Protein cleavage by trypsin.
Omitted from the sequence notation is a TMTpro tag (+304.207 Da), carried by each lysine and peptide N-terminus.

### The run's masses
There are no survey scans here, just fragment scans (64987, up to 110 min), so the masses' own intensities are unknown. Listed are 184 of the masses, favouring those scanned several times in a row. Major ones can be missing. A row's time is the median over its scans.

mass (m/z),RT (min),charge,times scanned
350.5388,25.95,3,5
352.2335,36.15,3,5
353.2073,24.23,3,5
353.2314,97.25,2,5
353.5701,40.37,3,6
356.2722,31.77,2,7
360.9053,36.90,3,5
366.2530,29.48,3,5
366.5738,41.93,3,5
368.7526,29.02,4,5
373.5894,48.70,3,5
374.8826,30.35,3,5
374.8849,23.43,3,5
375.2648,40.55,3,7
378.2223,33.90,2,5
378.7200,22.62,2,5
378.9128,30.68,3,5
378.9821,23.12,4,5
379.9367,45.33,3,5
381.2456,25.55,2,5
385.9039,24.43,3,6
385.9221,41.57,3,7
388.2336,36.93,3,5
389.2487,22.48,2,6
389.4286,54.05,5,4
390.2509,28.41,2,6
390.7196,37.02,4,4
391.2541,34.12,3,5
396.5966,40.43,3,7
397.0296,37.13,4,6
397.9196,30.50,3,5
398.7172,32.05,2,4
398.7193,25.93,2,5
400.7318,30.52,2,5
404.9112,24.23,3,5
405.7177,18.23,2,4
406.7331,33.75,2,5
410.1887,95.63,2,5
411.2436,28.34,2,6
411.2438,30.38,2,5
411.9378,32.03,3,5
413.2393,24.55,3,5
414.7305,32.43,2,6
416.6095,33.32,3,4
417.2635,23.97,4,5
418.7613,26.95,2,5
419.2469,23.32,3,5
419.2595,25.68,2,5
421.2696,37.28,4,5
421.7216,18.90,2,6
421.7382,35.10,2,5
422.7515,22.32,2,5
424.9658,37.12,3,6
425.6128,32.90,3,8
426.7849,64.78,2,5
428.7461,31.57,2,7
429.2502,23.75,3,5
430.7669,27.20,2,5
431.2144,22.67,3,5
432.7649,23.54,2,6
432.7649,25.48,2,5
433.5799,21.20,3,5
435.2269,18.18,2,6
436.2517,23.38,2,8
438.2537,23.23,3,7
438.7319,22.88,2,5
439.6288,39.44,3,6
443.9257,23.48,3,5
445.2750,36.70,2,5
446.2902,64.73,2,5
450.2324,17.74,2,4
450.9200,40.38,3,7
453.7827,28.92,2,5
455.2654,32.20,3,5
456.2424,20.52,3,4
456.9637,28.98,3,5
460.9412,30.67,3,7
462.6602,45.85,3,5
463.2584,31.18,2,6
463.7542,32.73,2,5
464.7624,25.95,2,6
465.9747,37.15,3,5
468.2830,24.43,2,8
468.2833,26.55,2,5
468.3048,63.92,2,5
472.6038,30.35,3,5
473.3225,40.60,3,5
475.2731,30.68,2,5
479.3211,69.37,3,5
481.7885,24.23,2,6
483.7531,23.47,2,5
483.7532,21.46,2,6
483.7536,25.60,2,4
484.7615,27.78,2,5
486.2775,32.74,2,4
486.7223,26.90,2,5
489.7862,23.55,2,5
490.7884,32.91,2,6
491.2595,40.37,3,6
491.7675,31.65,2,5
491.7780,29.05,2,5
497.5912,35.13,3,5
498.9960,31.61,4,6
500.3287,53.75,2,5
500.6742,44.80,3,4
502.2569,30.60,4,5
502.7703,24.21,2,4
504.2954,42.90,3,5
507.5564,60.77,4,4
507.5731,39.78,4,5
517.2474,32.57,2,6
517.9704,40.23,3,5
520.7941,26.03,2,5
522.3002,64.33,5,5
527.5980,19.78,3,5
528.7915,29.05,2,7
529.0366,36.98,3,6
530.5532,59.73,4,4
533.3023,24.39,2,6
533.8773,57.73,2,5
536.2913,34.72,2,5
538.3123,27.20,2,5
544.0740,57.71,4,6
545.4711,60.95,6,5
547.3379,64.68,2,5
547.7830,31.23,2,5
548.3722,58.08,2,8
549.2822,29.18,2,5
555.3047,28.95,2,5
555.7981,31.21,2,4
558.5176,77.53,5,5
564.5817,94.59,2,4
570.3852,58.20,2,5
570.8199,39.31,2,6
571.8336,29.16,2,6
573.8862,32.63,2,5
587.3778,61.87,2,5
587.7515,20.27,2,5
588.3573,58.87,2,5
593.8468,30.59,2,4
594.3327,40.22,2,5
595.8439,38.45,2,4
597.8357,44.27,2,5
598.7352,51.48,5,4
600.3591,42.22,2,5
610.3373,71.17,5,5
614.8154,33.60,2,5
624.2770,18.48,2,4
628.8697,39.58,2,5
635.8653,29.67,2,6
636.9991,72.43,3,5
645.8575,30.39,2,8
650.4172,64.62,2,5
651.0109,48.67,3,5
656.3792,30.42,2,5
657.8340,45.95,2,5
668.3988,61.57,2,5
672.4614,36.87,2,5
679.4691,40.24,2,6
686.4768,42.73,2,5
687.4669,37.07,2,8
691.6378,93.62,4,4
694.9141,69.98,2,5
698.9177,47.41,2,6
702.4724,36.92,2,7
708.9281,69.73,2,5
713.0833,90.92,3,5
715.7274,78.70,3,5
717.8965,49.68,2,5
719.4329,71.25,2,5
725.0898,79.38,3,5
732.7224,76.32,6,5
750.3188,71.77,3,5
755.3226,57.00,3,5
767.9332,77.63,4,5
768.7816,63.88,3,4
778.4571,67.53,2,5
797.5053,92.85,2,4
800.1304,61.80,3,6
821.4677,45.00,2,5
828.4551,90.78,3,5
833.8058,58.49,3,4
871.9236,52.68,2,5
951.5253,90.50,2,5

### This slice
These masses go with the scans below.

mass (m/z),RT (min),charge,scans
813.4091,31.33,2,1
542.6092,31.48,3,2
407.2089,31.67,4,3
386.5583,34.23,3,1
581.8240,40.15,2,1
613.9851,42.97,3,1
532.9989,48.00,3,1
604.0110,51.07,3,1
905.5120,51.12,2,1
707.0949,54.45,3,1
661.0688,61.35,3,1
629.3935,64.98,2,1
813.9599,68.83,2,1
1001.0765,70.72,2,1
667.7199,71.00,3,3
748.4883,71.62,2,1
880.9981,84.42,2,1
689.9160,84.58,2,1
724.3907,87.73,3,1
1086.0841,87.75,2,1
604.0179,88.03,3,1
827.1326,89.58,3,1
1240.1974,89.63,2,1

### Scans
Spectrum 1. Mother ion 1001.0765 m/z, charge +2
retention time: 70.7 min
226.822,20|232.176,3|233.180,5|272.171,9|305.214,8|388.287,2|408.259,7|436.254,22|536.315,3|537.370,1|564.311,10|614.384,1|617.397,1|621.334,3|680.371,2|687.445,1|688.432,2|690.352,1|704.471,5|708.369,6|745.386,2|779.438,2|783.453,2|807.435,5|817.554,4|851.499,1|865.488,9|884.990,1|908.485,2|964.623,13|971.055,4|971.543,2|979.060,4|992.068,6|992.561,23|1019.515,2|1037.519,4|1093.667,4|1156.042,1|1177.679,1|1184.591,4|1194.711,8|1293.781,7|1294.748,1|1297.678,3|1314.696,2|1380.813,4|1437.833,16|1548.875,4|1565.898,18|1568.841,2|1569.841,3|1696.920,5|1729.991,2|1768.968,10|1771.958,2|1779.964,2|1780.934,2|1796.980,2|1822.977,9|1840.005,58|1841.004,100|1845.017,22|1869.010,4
Ions assigned: y2+ 272.171, y3+ 704.471, y4+ 817.554, y5+ 964.623, y6+ 1093.667, y7+ 1194.711, y8+ 1293.781, y9+ 1380.813, y10+ 1437.833, y11+ 1565.898, y11++ 783.453, b1+ 436.254, b2+ 564.311, b3+ 621.334, b4+ 708.369, b5+ 807.435, b6+ 908.485, b7+ 1037.519, b8+ 1184.591, b9+ 1297.678, b10+ 1729.991, b10++ 865.488, y3-NH3+ 687.445, y7-NH3+ 1177.679, y11-NH3+ 1548.875, b4-H2O+ 690.352, b7-H2O+ 1019.515, a1+ 408.259, a2+ 536.315, a4+ 680.371, a5+ 779.438, parent-H2O++ 992.068, parent-NH3++ 992.561, cleaved tag 305.214
Plausible peptides:
1. MQGSVTEFLKPR (almost certain)

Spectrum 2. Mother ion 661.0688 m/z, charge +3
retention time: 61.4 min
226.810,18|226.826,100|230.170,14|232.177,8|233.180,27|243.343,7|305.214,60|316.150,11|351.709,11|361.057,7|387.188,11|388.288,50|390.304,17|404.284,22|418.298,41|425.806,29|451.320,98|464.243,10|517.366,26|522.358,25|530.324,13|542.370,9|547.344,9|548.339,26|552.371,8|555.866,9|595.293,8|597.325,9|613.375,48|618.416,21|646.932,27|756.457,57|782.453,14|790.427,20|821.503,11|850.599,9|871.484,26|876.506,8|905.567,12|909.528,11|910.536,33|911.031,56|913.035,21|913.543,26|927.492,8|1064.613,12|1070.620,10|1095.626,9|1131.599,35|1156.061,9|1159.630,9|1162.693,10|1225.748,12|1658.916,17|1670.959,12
Ions assigned: y1+ 451.320, y2+ 522.358, y4+ 756.457, y5+ 871.484, y7+ 1131.599, y8++ 782.453, b1+ 418.298, b2+ 850.599, b2++ 425.806, b4++ 555.866, b5+ 1225.748, b5++ 613.375, b4-NH3++ 547.344, a1+ 390.304, cleaved tag 305.214
Plausible peptides:
1. IKPYDSFAK (almost certain)

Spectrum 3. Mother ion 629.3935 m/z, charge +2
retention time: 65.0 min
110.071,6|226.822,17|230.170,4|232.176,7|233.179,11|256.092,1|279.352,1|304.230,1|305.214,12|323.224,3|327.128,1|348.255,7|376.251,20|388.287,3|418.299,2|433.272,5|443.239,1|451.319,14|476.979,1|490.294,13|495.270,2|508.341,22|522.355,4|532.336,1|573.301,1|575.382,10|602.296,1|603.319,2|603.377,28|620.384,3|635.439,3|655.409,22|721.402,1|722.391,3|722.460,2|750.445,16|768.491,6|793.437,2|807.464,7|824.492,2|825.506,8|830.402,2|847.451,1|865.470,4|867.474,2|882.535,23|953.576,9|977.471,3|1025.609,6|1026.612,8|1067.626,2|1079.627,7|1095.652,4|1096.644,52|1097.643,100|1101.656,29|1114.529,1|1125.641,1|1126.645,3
Ions assigned: y1+ 451.319, y2+ 508.341, y3+ 655.409, y4+ 768.491, y5+ 825.506, y6+ 882.535, b1+ 376.251, b2+ 433.272, b3+ 490.294, b4+ 603.377, b5+ 750.445, b6+ 807.464, a1+ 348.255, a4+ 575.382, parent-H2O++ 620.384, cleaved tag 305.214
Plausible peptides:
1. AGGLFGK (almost certain)

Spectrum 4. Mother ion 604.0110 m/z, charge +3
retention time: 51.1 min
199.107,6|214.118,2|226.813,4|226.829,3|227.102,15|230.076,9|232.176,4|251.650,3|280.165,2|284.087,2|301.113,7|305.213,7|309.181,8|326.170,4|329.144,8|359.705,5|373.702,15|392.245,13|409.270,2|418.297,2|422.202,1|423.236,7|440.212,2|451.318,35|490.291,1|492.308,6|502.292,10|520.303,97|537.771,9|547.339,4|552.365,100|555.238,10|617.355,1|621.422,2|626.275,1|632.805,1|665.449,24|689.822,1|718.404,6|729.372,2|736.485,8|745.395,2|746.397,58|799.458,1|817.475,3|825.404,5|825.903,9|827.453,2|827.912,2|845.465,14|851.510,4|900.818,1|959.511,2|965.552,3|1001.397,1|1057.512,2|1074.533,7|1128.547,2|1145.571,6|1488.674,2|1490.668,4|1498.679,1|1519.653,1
Ions assigned: y1+ 451.318, y2+ 552.365, y3+ 665.449, y4+ 736.485, y5+ 851.510, y6+ 965.552, b1+ 392.245, b2+ 520.303, b3+ 617.355, b4+ 746.397, b5+ 845.465, b6+ 959.511, b7+ 1074.533, b8+ 1145.571, b2-H2O+ 502.292, b4-NH3+ 729.372, b5-H2O+ 827.453, b7-NH3+ 1057.512, b8-NH3+ 1128.547, a2+ 492.308, a4+ 718.404, a5+ 817.475, internal PE-CO 199.107, internal VN 214.118, internal PE 227.102, internal ND 230.076, internal NDA 301.113, internal PEV 326.170, internal VND 329.144, internal PEVN 440.212, internal PEVND 555.238, internal PEVNDA 626.275, cleaved tag 305.213
Plausible peptides:
1. SQPEVNDAITK (almost certain)

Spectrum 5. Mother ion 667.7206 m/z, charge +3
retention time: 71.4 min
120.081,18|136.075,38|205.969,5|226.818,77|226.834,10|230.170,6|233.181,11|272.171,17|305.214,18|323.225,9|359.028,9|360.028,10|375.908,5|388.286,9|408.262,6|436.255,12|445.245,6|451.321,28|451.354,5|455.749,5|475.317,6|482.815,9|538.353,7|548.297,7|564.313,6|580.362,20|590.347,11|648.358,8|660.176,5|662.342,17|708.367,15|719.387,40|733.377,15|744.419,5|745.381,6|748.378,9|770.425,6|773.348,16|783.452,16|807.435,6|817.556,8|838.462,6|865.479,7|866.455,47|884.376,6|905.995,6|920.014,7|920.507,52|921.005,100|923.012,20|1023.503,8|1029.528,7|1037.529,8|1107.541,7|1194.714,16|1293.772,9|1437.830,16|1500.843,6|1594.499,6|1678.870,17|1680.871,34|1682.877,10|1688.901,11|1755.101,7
Same neutral mass as scan 1, in a different charge state. Shared peaks include that scan's b4+, b5+, b7+, y2+, y4+, y7+, y10+ and y11++.
Ions assigned: y2+ 272.171, y4+ 817.556, y5++ 482.815, y7+ 1194.714, y10+ 1437.830, y11++ 783.452, b1+ 436.255, b2+ 564.313, b4+ 708.367, b5+ 807.435, b7+ 1037.529, a1+ 408.262, immonium F 120.081, cleaved tag 305.214
Plausible peptides:
1. MQGSVTEFLKPR (almost certain)

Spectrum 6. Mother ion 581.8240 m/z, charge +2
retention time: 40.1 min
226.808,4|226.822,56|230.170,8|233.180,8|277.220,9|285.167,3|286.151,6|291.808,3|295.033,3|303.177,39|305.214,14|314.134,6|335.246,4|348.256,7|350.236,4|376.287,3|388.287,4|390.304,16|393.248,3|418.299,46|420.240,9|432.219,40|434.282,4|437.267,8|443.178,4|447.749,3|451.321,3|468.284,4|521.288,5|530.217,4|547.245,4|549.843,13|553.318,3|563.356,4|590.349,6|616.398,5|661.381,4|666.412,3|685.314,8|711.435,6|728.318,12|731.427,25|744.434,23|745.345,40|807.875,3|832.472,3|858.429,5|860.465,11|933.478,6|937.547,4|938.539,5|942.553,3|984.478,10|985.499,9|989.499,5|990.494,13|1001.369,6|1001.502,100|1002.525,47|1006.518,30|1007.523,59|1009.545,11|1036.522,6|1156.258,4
Ions assigned: y2+ 303.177, y3+ 432.219, y4+ 547.245, y6+ 745.345, b1+ 418.299, b3+ 616.398, b4+ 731.427, b5+ 860.465, y2-H2O+ 285.167, y2-NH3+ 286.151, y4-NH3+ 530.217, y6-NH3+ 728.318, a1+ 390.304, a5+ 832.472, internal PTD 314.134, internal PTDE 443.178, cleaved tag 305.214
Plausible peptides:
1. LPTDEQR (about even)

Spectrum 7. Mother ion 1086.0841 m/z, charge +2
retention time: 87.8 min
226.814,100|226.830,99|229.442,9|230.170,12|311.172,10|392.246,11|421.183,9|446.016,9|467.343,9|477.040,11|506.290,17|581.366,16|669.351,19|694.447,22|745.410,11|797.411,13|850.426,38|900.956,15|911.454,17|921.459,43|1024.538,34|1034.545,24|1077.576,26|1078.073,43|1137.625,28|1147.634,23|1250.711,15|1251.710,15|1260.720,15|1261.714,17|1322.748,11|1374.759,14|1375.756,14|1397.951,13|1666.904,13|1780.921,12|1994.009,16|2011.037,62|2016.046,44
Ions assigned: y7+ 850.426, y8+ 921.459, y9+ 1034.545, y10+ 1147.634, y11+ 1260.720, y12+ 1374.759, b1+ 392.246, b2+ 506.290, b3+ 669.351, b4+ 797.411, b5+ 911.454, b6+ 1024.538, b7+ 1137.625, b8+ 1250.711, parent-NH3++ 1077.576, internal PVN 311.172, parent-NH3++ 13C 1078.073, b8+ 13C 1251.710, y11+ 13C 1261.714, y12+ 13C 1375.756
Plausible peptides:
1. SNYQNLLIAPVNMFSR (almost certain)

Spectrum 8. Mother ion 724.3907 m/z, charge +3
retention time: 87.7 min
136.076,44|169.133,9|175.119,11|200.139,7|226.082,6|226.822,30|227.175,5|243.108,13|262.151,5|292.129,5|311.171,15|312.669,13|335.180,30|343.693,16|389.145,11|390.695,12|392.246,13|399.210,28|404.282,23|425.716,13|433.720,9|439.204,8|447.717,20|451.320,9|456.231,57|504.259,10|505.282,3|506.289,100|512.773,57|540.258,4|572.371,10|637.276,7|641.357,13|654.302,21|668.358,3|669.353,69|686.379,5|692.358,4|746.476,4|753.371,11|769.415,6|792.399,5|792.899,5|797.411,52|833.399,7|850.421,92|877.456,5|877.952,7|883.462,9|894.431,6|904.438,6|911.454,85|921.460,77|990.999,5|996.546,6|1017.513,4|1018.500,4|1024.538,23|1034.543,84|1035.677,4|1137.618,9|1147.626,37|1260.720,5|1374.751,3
The same neutral mass as scan 7, in a different charge state and at about the same time. Shared peaks include scan 7's b6+, b7+, y7+, y8+, y9+, y10+, y11+ and y12+.
Ions assigned: y1+ 175.119, y2+ 262.151, y4+ 540.258, y5+ 654.302, y6+ 753.371, y7+ 850.421, y7++ 425.716, y8+ 921.460, y9+ 1034.543, y10+ 1147.626, y11+ 1260.720, y12+ 1374.751, b1+ 392.246, b2+ 506.289, b3+ 669.353, b4+ 797.411, b5+ 911.454, b6+ 1024.538, b7+ 1137.618, y5-NH3+ 637.276, y7-NH3+ 833.399, y8-NH3+ 904.438, y9-NH3+ 1017.513, b5-NH3+ 894.431, a3+ 641.357, a4+ 769.415, a5+ 883.462, a6+ 996.546, internal LL 227.175, internal QN 243.108, internal YQ 292.129, internal PVN 311.171, immonium Y 136.076
Plausible peptides:
1. SNYQNLLIAPVNMFSR (almost certain)

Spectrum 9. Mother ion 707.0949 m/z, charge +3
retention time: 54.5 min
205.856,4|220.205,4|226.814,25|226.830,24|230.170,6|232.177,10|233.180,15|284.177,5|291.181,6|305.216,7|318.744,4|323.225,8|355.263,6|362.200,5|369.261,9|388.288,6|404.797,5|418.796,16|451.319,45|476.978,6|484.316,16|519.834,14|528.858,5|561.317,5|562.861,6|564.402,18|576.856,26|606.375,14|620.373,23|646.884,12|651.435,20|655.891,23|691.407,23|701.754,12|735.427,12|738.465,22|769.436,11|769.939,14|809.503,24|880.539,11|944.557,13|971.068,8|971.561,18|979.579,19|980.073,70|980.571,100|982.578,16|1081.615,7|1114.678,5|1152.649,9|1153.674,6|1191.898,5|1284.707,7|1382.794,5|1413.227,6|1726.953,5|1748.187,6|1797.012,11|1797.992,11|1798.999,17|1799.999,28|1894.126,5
Ions assigned: y1+ 451.319, y2+ 564.402, y3+ 651.435, y4+ 738.465, y5+ 809.503, y6+ 880.539, y8+ 1081.615, y9+ 1152.649, b1++ 369.261, b2++ 418.796, b3++ 484.316, b4++ 519.834, b5++ 576.856, b6++ 620.373, b7++ 655.891, b8++ 691.407, b7-H2O++ 646.884, b10-H2O++ 769.436, cleaved tag 305.216, b10-H2O++ 13C 769.939
Plausible peptides:
1. KVMANSAASSLK (almost certain)

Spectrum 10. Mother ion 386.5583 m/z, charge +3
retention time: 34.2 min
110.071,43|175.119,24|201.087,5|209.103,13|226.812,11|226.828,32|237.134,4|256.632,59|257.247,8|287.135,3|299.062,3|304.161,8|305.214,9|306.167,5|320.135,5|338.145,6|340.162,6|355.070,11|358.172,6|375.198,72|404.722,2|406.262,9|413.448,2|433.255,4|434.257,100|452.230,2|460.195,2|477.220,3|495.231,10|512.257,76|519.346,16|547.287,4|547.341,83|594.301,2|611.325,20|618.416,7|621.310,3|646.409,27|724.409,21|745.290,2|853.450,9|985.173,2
Ions assigned: y1+ 175.119, y2+ 304.161, y3+ 375.198, y4+ 512.257, y4++ 256.632, y5+ 611.325, y5++ 306.167, y6+ 724.409, b1+ 434.257, b2+ 547.341, b3+ 646.409, y2-NH3+ 287.135, y3-NH3+ 358.172, y4-NH3+ 495.231, y5-NH3+ 594.301, a1+ 406.262, a2+ 519.346, a3+ 618.416, internal AE 201.087, internal HA 209.103, internal VH 237.134, internal HAE-H2O 320.135, internal HAE 338.145, immonium H 110.071, cleaved tag 305.214
Plausible peptides:
1. ELVHAER (almost certain)

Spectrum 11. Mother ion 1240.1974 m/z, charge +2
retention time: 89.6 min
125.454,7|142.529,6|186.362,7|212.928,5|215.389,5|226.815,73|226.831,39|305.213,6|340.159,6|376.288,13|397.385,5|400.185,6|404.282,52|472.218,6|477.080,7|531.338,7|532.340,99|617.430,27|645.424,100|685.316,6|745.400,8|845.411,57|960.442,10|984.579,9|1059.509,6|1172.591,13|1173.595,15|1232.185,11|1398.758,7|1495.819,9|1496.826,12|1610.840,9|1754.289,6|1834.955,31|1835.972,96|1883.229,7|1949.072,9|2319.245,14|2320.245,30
Ions assigned: y7+ 845.411, y8+ 960.442, y9+ 1059.509, y10+ 1172.591, y12+ 1398.758, y13+ 1495.819, y16+ 1834.955, b1+ 404.282, b2+ 532.340, b3+ 645.424, b6+ 984.579, a1+ 376.288, a3+ 617.430, internal PQN 340.159, cleaved tag 305.213, y10+ 13C 1173.595, y13+ 13C 1496.826
Plausible peptides:
1. VQIPQNPLILVDGSSYLYR (almost certain)

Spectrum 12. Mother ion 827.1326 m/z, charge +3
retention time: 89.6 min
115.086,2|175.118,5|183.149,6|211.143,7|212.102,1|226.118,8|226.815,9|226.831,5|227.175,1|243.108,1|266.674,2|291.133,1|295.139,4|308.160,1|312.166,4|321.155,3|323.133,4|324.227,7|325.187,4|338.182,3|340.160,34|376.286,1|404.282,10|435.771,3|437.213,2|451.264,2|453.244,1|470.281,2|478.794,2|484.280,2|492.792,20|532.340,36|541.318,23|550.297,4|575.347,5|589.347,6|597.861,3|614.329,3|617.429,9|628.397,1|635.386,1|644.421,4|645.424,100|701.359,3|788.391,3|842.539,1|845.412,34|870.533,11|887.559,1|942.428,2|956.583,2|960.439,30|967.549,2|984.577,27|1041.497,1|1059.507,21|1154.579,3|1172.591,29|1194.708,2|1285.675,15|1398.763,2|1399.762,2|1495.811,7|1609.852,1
Same neutral mass as scan 11, at another charge and at about the same time. Shared peaks include scan 11's b3+, b6+, y7+, y8+, y9+, y10+, y12+ and y13+.
Ions assigned: y1+ 175.118, y2+ 338.182, y3+ 451.264, y4+ 614.329, y5+ 701.359, y6+ 788.391, y7+ 845.412, y8+ 960.439, y9+ 1059.507, y10+ 1172.591, y11+ 1285.675, y12+ 1398.763, y13+ 1495.811, y14+ 1609.852, b1+ 404.282, b2+ 532.340, b3+ 645.424, b5+ 870.533, b6+ 984.577, b8+ 1194.708, y2-NH3+ 321.155, y8-H2O+ 942.428, y9-H2O+ 1041.497, y10-H2O+ 1154.579, b3-NH3+ 628.397, b6-NH3+ 967.549, a1+ 376.286, a3+ 617.429, a5+ 842.539, a6+ 956.583, internal IP-CO 183.149, internal IP 211.143, internal NP 212.102, internal PQ 226.118, internal LI 227.175, internal QN 243.108, internal PLI 324.227, internal NPL 325.187, internal PQN 340.160, internal PQNP 437.213, internal IPQN 453.244, internal PQNPL 550.297, y12+ 13C 1399.762
Plausible peptides:
1. VQIPQNPLILVDGSSYLYR (almost certain)

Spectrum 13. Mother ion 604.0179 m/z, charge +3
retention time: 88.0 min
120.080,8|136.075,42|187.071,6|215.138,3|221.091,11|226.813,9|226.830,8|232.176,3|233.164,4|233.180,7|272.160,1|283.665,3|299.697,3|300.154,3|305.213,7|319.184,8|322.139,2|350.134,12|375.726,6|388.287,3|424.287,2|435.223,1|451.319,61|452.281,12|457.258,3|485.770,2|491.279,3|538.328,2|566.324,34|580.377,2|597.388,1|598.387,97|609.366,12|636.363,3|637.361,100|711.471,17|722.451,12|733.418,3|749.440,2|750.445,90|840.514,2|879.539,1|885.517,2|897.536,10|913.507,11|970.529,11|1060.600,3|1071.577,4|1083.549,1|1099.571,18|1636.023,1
Ions assigned: y1+ 451.319, y2+ 598.387, y2++ 299.697, y3+ 711.471, y4+ 840.514, y5+ 897.536, y6+ 1060.600, b1+ 452.281, b2+ 566.324, b3+ 637.361, b4+ 750.445, b5+ 913.507, b6+ 970.529, b7+ 1099.571, y2-H2O+ 580.377, b4-NH3+ 733.418, a1+ 424.287, a2+ 538.328, a3+ 609.366, a4+ 722.451, a5+ 885.517, a7+ 1071.577, internal GE 187.071, internal YG 221.091, internal GEI 300.154, internal YGE 350.134, immonium F 120.080, immonium Y 136.075, cleaved tag 305.213
Plausible peptides:
1. FNALYGEIFK (almost certain)

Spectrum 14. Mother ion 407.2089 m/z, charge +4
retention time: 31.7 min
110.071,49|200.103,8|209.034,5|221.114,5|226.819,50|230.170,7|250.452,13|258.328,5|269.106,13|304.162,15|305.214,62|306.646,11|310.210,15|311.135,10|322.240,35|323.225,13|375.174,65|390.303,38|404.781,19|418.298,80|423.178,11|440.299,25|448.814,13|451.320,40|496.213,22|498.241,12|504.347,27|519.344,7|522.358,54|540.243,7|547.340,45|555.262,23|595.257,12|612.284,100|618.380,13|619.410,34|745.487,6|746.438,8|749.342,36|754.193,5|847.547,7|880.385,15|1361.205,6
Ions assigned: y2+ 304.162, y3++ 221.114, y4+ 498.241, y5+ 555.262, y6+ 612.284, y6++ 306.646, y7+ 749.342, y7++ 375.174, y7+++ 250.452, y8+ 880.385, y10++ 540.243, b1+ 418.298, b2+ 547.340, b3+ 618.380, b4+ 746.438, y6-NH3+ 595.257, y9-NH3++ 496.213, a1+ 390.303, a2+ 519.344, internal AQ 200.103, internal MH 269.106, immonium H 110.071, cleaved tag 305.214
Plausible peptides:
1. IEAQMHGGGHER (almost certain)

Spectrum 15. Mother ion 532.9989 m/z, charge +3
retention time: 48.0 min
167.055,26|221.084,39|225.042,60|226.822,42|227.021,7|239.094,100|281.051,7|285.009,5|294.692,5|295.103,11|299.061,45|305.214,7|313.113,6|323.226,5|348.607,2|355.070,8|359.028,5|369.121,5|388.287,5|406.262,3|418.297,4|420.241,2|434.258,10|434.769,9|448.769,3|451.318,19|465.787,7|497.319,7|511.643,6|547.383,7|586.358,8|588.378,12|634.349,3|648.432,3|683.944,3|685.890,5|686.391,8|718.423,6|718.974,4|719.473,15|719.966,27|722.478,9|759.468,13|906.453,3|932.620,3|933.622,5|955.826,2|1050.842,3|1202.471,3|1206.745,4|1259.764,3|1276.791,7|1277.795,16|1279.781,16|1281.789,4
Ions assigned: y1+ 451.318, y2+ 588.378, y2++ 294.692, b1+ 418.297, b5+ 759.468, b6++ 448.769, cleaved tag 305.214
Plausible peptides:
1. IIGNGHLHK (highly likely)

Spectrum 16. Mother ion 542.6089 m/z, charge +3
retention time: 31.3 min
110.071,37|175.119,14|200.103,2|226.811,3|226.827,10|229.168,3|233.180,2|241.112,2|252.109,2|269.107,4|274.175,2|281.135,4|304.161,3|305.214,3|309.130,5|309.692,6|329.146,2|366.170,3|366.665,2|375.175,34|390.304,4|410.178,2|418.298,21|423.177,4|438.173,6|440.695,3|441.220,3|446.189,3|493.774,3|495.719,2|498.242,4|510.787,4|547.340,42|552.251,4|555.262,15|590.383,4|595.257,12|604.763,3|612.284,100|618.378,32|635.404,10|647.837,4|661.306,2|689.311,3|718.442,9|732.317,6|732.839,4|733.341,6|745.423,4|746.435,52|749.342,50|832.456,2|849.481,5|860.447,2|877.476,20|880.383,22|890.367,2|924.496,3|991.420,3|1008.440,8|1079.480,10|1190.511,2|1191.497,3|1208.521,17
Same neutral mass as scan 14, in a different charge state and at about the same time. Recurring here: scan 14's b4+, y2+, y4+, y5+, y6+, y7+, y7++ and y8+.
Ions assigned: y1+ 175.119, y2+ 304.161, y3+ 441.220, y4+ 498.242, y5+ 555.262, y6+ 612.284, y7+ 749.342, y7++ 375.175, y8+ 880.383, y8++ 440.695, y9+ 1008.440, y10+ 1079.480, y11+ 1208.521, y11++ 604.763, b1+ 418.298, b2+ 547.340, b3+ 618.378, b4+ 746.435, b5+ 877.476, y4-NH3++ 241.112, y6-NH3+ 595.257, y7-NH3+ 732.317, y7-H2O++ 366.170, y7-NH3++ 366.665, y9-NH3+ 991.420, y9-H2O++ 495.719, y11-H2O+ 1190.511, y11-NH3+ 1191.497, b5-NH3+ 860.447, a1+ 390.304, a3+ 590.383, a4+ 718.442, a5+ 849.481, internal AQ 200.103, internal HGG 252.109, internal MH 269.107, internal HGGG 309.130, internal EAQ 329.146, immonium H 110.071, cleaved tag 305.214
Plausible peptides:
1. IEAQMHGGGHER (almost certain)

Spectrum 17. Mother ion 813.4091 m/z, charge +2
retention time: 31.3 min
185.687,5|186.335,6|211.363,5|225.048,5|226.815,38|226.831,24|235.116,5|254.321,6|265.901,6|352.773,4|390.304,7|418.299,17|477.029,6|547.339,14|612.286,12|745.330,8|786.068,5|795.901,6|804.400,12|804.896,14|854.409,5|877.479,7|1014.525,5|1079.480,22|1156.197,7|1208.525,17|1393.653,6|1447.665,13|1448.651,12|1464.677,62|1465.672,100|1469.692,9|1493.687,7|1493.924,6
The same neutral mass as scan 16, at another charge and at about the same time. Recurring here: scan 16's b1+, b2+, b5+, y6+, y10+ and y11+.
Ions assigned: y6+ 612.286, y10+ 1079.480, y11+ 1208.525, b1+ 418.299, b2+ 547.339, b5+ 877.479, a1+ 390.304, parent-H2O++ 804.400, parent-NH3++ 804.896
Plausible peptides:
1. IEAQMHGGGHER (highly likely)

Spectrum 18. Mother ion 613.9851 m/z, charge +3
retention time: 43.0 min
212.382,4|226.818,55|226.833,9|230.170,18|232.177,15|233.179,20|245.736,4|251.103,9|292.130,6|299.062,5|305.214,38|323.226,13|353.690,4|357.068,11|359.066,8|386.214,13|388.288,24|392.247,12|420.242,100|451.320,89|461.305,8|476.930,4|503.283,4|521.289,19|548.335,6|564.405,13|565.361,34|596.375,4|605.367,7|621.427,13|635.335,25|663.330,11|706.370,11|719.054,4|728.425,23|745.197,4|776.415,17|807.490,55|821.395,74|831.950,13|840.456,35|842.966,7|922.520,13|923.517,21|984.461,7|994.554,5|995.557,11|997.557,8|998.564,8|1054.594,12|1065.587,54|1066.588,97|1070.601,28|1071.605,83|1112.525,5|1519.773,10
Ions assigned: y1+ 451.320, y2+ 565.361, y3+ 728.425, b1+ 392.247, b2+ 521.289, b3+ 635.335, b4+ 706.370, b5+ 821.395, b6+ 984.461, b7+ 1112.525, y2-NH3+ 548.335, b2-H2O+ 503.283, cleaved tag 305.214
Plausible peptides:
1. SENADYQYNK (almost certain)

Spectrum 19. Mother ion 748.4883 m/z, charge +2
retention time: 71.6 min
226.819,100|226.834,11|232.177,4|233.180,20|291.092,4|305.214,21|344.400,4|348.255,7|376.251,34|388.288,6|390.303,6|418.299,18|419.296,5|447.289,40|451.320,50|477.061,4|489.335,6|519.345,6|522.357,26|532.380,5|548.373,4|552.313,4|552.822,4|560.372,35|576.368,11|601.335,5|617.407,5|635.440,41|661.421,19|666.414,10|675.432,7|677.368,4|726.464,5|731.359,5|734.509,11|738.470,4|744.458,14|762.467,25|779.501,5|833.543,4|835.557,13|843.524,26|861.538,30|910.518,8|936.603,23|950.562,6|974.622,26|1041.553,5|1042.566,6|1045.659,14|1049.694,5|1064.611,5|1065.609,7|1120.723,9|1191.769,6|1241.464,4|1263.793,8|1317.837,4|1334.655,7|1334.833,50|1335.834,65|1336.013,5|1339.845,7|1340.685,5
Ions assigned: y1+ 451.320, y2+ 522.357, y3+ 635.440, y4+ 734.509, y5+ 835.557, y6+ 936.603, y7+ 1049.694, y8+ 1120.723, b1+ 376.251, b2+ 447.289, b3+ 560.372, b4+ 661.421, b5+ 762.467, b6+ 861.538, b7+ 974.622, b8+ 1045.659, b5-H2O+ 744.458, b6-H2O+ 843.524, a1+ 348.255, a2+ 419.296, a3+ 532.380, a6+ 833.543, cleaved tag 305.214
Plausible peptides:
1. AAITTVLAK (almost certain)

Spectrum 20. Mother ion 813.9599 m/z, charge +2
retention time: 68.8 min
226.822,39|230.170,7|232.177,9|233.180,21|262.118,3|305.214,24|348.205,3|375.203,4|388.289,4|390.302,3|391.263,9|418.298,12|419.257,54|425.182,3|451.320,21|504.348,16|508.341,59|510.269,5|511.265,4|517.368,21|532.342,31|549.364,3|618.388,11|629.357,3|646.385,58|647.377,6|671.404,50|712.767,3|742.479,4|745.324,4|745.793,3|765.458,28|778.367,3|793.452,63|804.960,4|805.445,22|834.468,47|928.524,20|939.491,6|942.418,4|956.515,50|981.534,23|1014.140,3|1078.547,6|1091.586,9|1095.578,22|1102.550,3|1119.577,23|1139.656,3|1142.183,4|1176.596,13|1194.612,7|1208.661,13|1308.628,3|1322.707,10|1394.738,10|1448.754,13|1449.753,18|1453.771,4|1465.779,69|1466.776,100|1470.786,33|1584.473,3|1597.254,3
Ions assigned: y1+ 451.320, y2+ 508.341, y3+ 671.404, y4+ 834.468, y5+ 981.534, y6+ 1095.578, y7+ 1208.661, b1+ 419.257, b2+ 532.342, b3+ 646.385, b4+ 793.452, b5+ 956.515, b6+ 1119.577, b7+ 1176.596, y6-NH3+ 1078.547, b3-NH3+ 629.357, b5-NH3+ 939.491, b6-NH3+ 1102.550, a1+ 391.263, a2+ 504.348, a3+ 618.388, a4+ 765.458, a5+ 928.524, a6+ 1091.586, parent-H2O++ 804.960, parent-NH3++ 805.445, internal NF 262.118, internal LNF 375.203, internal NFY 425.182, cleaved tag 305.214
Plausible peptides:
1. NLNFYYGK (almost certain)

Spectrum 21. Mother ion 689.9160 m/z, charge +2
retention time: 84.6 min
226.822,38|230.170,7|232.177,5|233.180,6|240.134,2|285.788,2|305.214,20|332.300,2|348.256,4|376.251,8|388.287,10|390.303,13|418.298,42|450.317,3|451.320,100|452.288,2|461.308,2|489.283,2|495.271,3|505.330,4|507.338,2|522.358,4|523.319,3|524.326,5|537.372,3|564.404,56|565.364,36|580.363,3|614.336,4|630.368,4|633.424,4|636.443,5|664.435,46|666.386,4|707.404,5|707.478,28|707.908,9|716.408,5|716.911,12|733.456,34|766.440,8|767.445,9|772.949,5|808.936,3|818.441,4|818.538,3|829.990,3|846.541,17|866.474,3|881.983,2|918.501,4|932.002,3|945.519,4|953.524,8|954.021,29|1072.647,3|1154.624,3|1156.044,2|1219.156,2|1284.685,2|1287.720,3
Ions assigned: none made
Plausible peptides: unknown

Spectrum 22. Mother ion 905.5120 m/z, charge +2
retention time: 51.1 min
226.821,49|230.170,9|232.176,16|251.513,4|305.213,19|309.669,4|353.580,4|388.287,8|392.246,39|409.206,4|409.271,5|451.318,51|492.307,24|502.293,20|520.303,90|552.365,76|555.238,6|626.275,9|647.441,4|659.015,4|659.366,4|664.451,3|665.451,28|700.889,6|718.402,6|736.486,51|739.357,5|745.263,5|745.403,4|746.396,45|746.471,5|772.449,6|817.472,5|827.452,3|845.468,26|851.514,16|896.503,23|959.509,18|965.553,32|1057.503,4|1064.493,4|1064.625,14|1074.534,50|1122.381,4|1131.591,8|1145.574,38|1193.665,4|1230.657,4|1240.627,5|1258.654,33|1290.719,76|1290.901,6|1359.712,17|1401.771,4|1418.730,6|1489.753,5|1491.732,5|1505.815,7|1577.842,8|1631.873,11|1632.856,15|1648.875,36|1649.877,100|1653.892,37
Same neutral mass as scan 4, in a different charge state and at about the same time. The peaks in common include that scan's b7+, b8+, y1+, y2+, y3+, y4+, y5+ and y6+.
Ions assigned: y1+ 451.318, y2+ 552.365, y3+ 665.451, y4+ 736.486, y5+ 851.514, y6+ 965.553, y7+ 1064.625, y8+ 1193.665, y9+ 1290.719, b1+ 392.246, b2+ 520.303, b4+ 746.396, b5+ 845.468, b6+ 959.509, b7+ 1074.534, b8+ 1145.574, b9+ 1258.654, b10+ 1359.712, y3-H2O+ 647.441, y10-H2O++ 700.889, b2-H2O+ 502.293, b5-H2O+ 827.452, b7-NH3+ 1057.503, a2+ 492.307, a4+ 718.402, a5+ 817.472, a9+ 1230.657, parent-H2O++ 896.503, internal PEVND 555.238, internal PEVNDA 626.275, cleaved tag 305.213
Plausible peptides:
1. SQPEVNDAITK (almost certain)

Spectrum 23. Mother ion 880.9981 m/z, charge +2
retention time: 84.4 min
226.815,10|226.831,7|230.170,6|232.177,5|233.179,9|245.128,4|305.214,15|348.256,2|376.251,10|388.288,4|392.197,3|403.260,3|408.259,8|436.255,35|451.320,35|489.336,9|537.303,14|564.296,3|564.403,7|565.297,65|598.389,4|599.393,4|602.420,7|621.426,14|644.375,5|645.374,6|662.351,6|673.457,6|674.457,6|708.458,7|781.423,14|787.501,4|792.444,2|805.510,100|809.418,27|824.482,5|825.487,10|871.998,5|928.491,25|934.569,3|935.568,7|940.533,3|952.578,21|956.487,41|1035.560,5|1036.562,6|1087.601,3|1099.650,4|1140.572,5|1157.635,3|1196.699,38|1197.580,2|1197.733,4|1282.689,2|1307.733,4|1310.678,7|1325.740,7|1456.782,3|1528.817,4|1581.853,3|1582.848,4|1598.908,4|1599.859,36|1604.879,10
Ions assigned: y1+ 451.320, y2+ 564.403, y3+ 621.426, y4+ 708.458, y5+ 805.510, y5++ 403.260, y6+ 952.578, y7+ 1099.650, y8+ 1196.699, y9+ 1325.740, b1+ 436.255, b2+ 565.297, b3+ 662.351, b4+ 809.418, b5+ 956.487, b7+ 1140.572, b9+ 1310.678, y5-H2O+ 787.501, y6-H2O+ 934.569, y9-H2O+ 1307.733, a1+ 408.259, a2+ 537.303, a4+ 781.423, a5+ 928.491, a9+ 1282.689, parent-H2O++ 871.998, internal PF 245.128, internal PFF 392.197, cleaved tag 305.214
Plausible peptides:
1. MEPFFPSGLK (almost certain)

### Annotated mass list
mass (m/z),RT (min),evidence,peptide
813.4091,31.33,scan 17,IEAQMHGGGHER
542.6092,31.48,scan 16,IEAQMHGGGHER
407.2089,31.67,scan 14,IEAQMHGGGHER
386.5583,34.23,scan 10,ELVHAER
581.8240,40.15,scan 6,LPTDEQR (uncertain)
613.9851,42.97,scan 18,SENADYQYNK
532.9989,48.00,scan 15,IIGNGHLHK
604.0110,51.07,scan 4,SQPEVNDAITK
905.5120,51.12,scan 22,SQPEVNDAITK
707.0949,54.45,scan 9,KVMANSAASSLK
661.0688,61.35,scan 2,IKPYDSFAK
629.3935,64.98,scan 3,AGGLFGK
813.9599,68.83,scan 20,NLNFYYGK
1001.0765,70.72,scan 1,MQGSVTEFLKPR
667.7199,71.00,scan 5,MQGSVTEFLKPR
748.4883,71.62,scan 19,AAITTVLAK
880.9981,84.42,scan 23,MEPFFPSGLK
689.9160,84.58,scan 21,unknown
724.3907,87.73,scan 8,SNYQNLLIAPVNMFSR
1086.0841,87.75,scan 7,SNYQNLLIAPVNMFSR
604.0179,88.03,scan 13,FNALYGEIFK
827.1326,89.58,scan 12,VQIPQNPLILVDGSSYLYR
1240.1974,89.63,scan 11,VQIPQNPLILVDGSSYLYR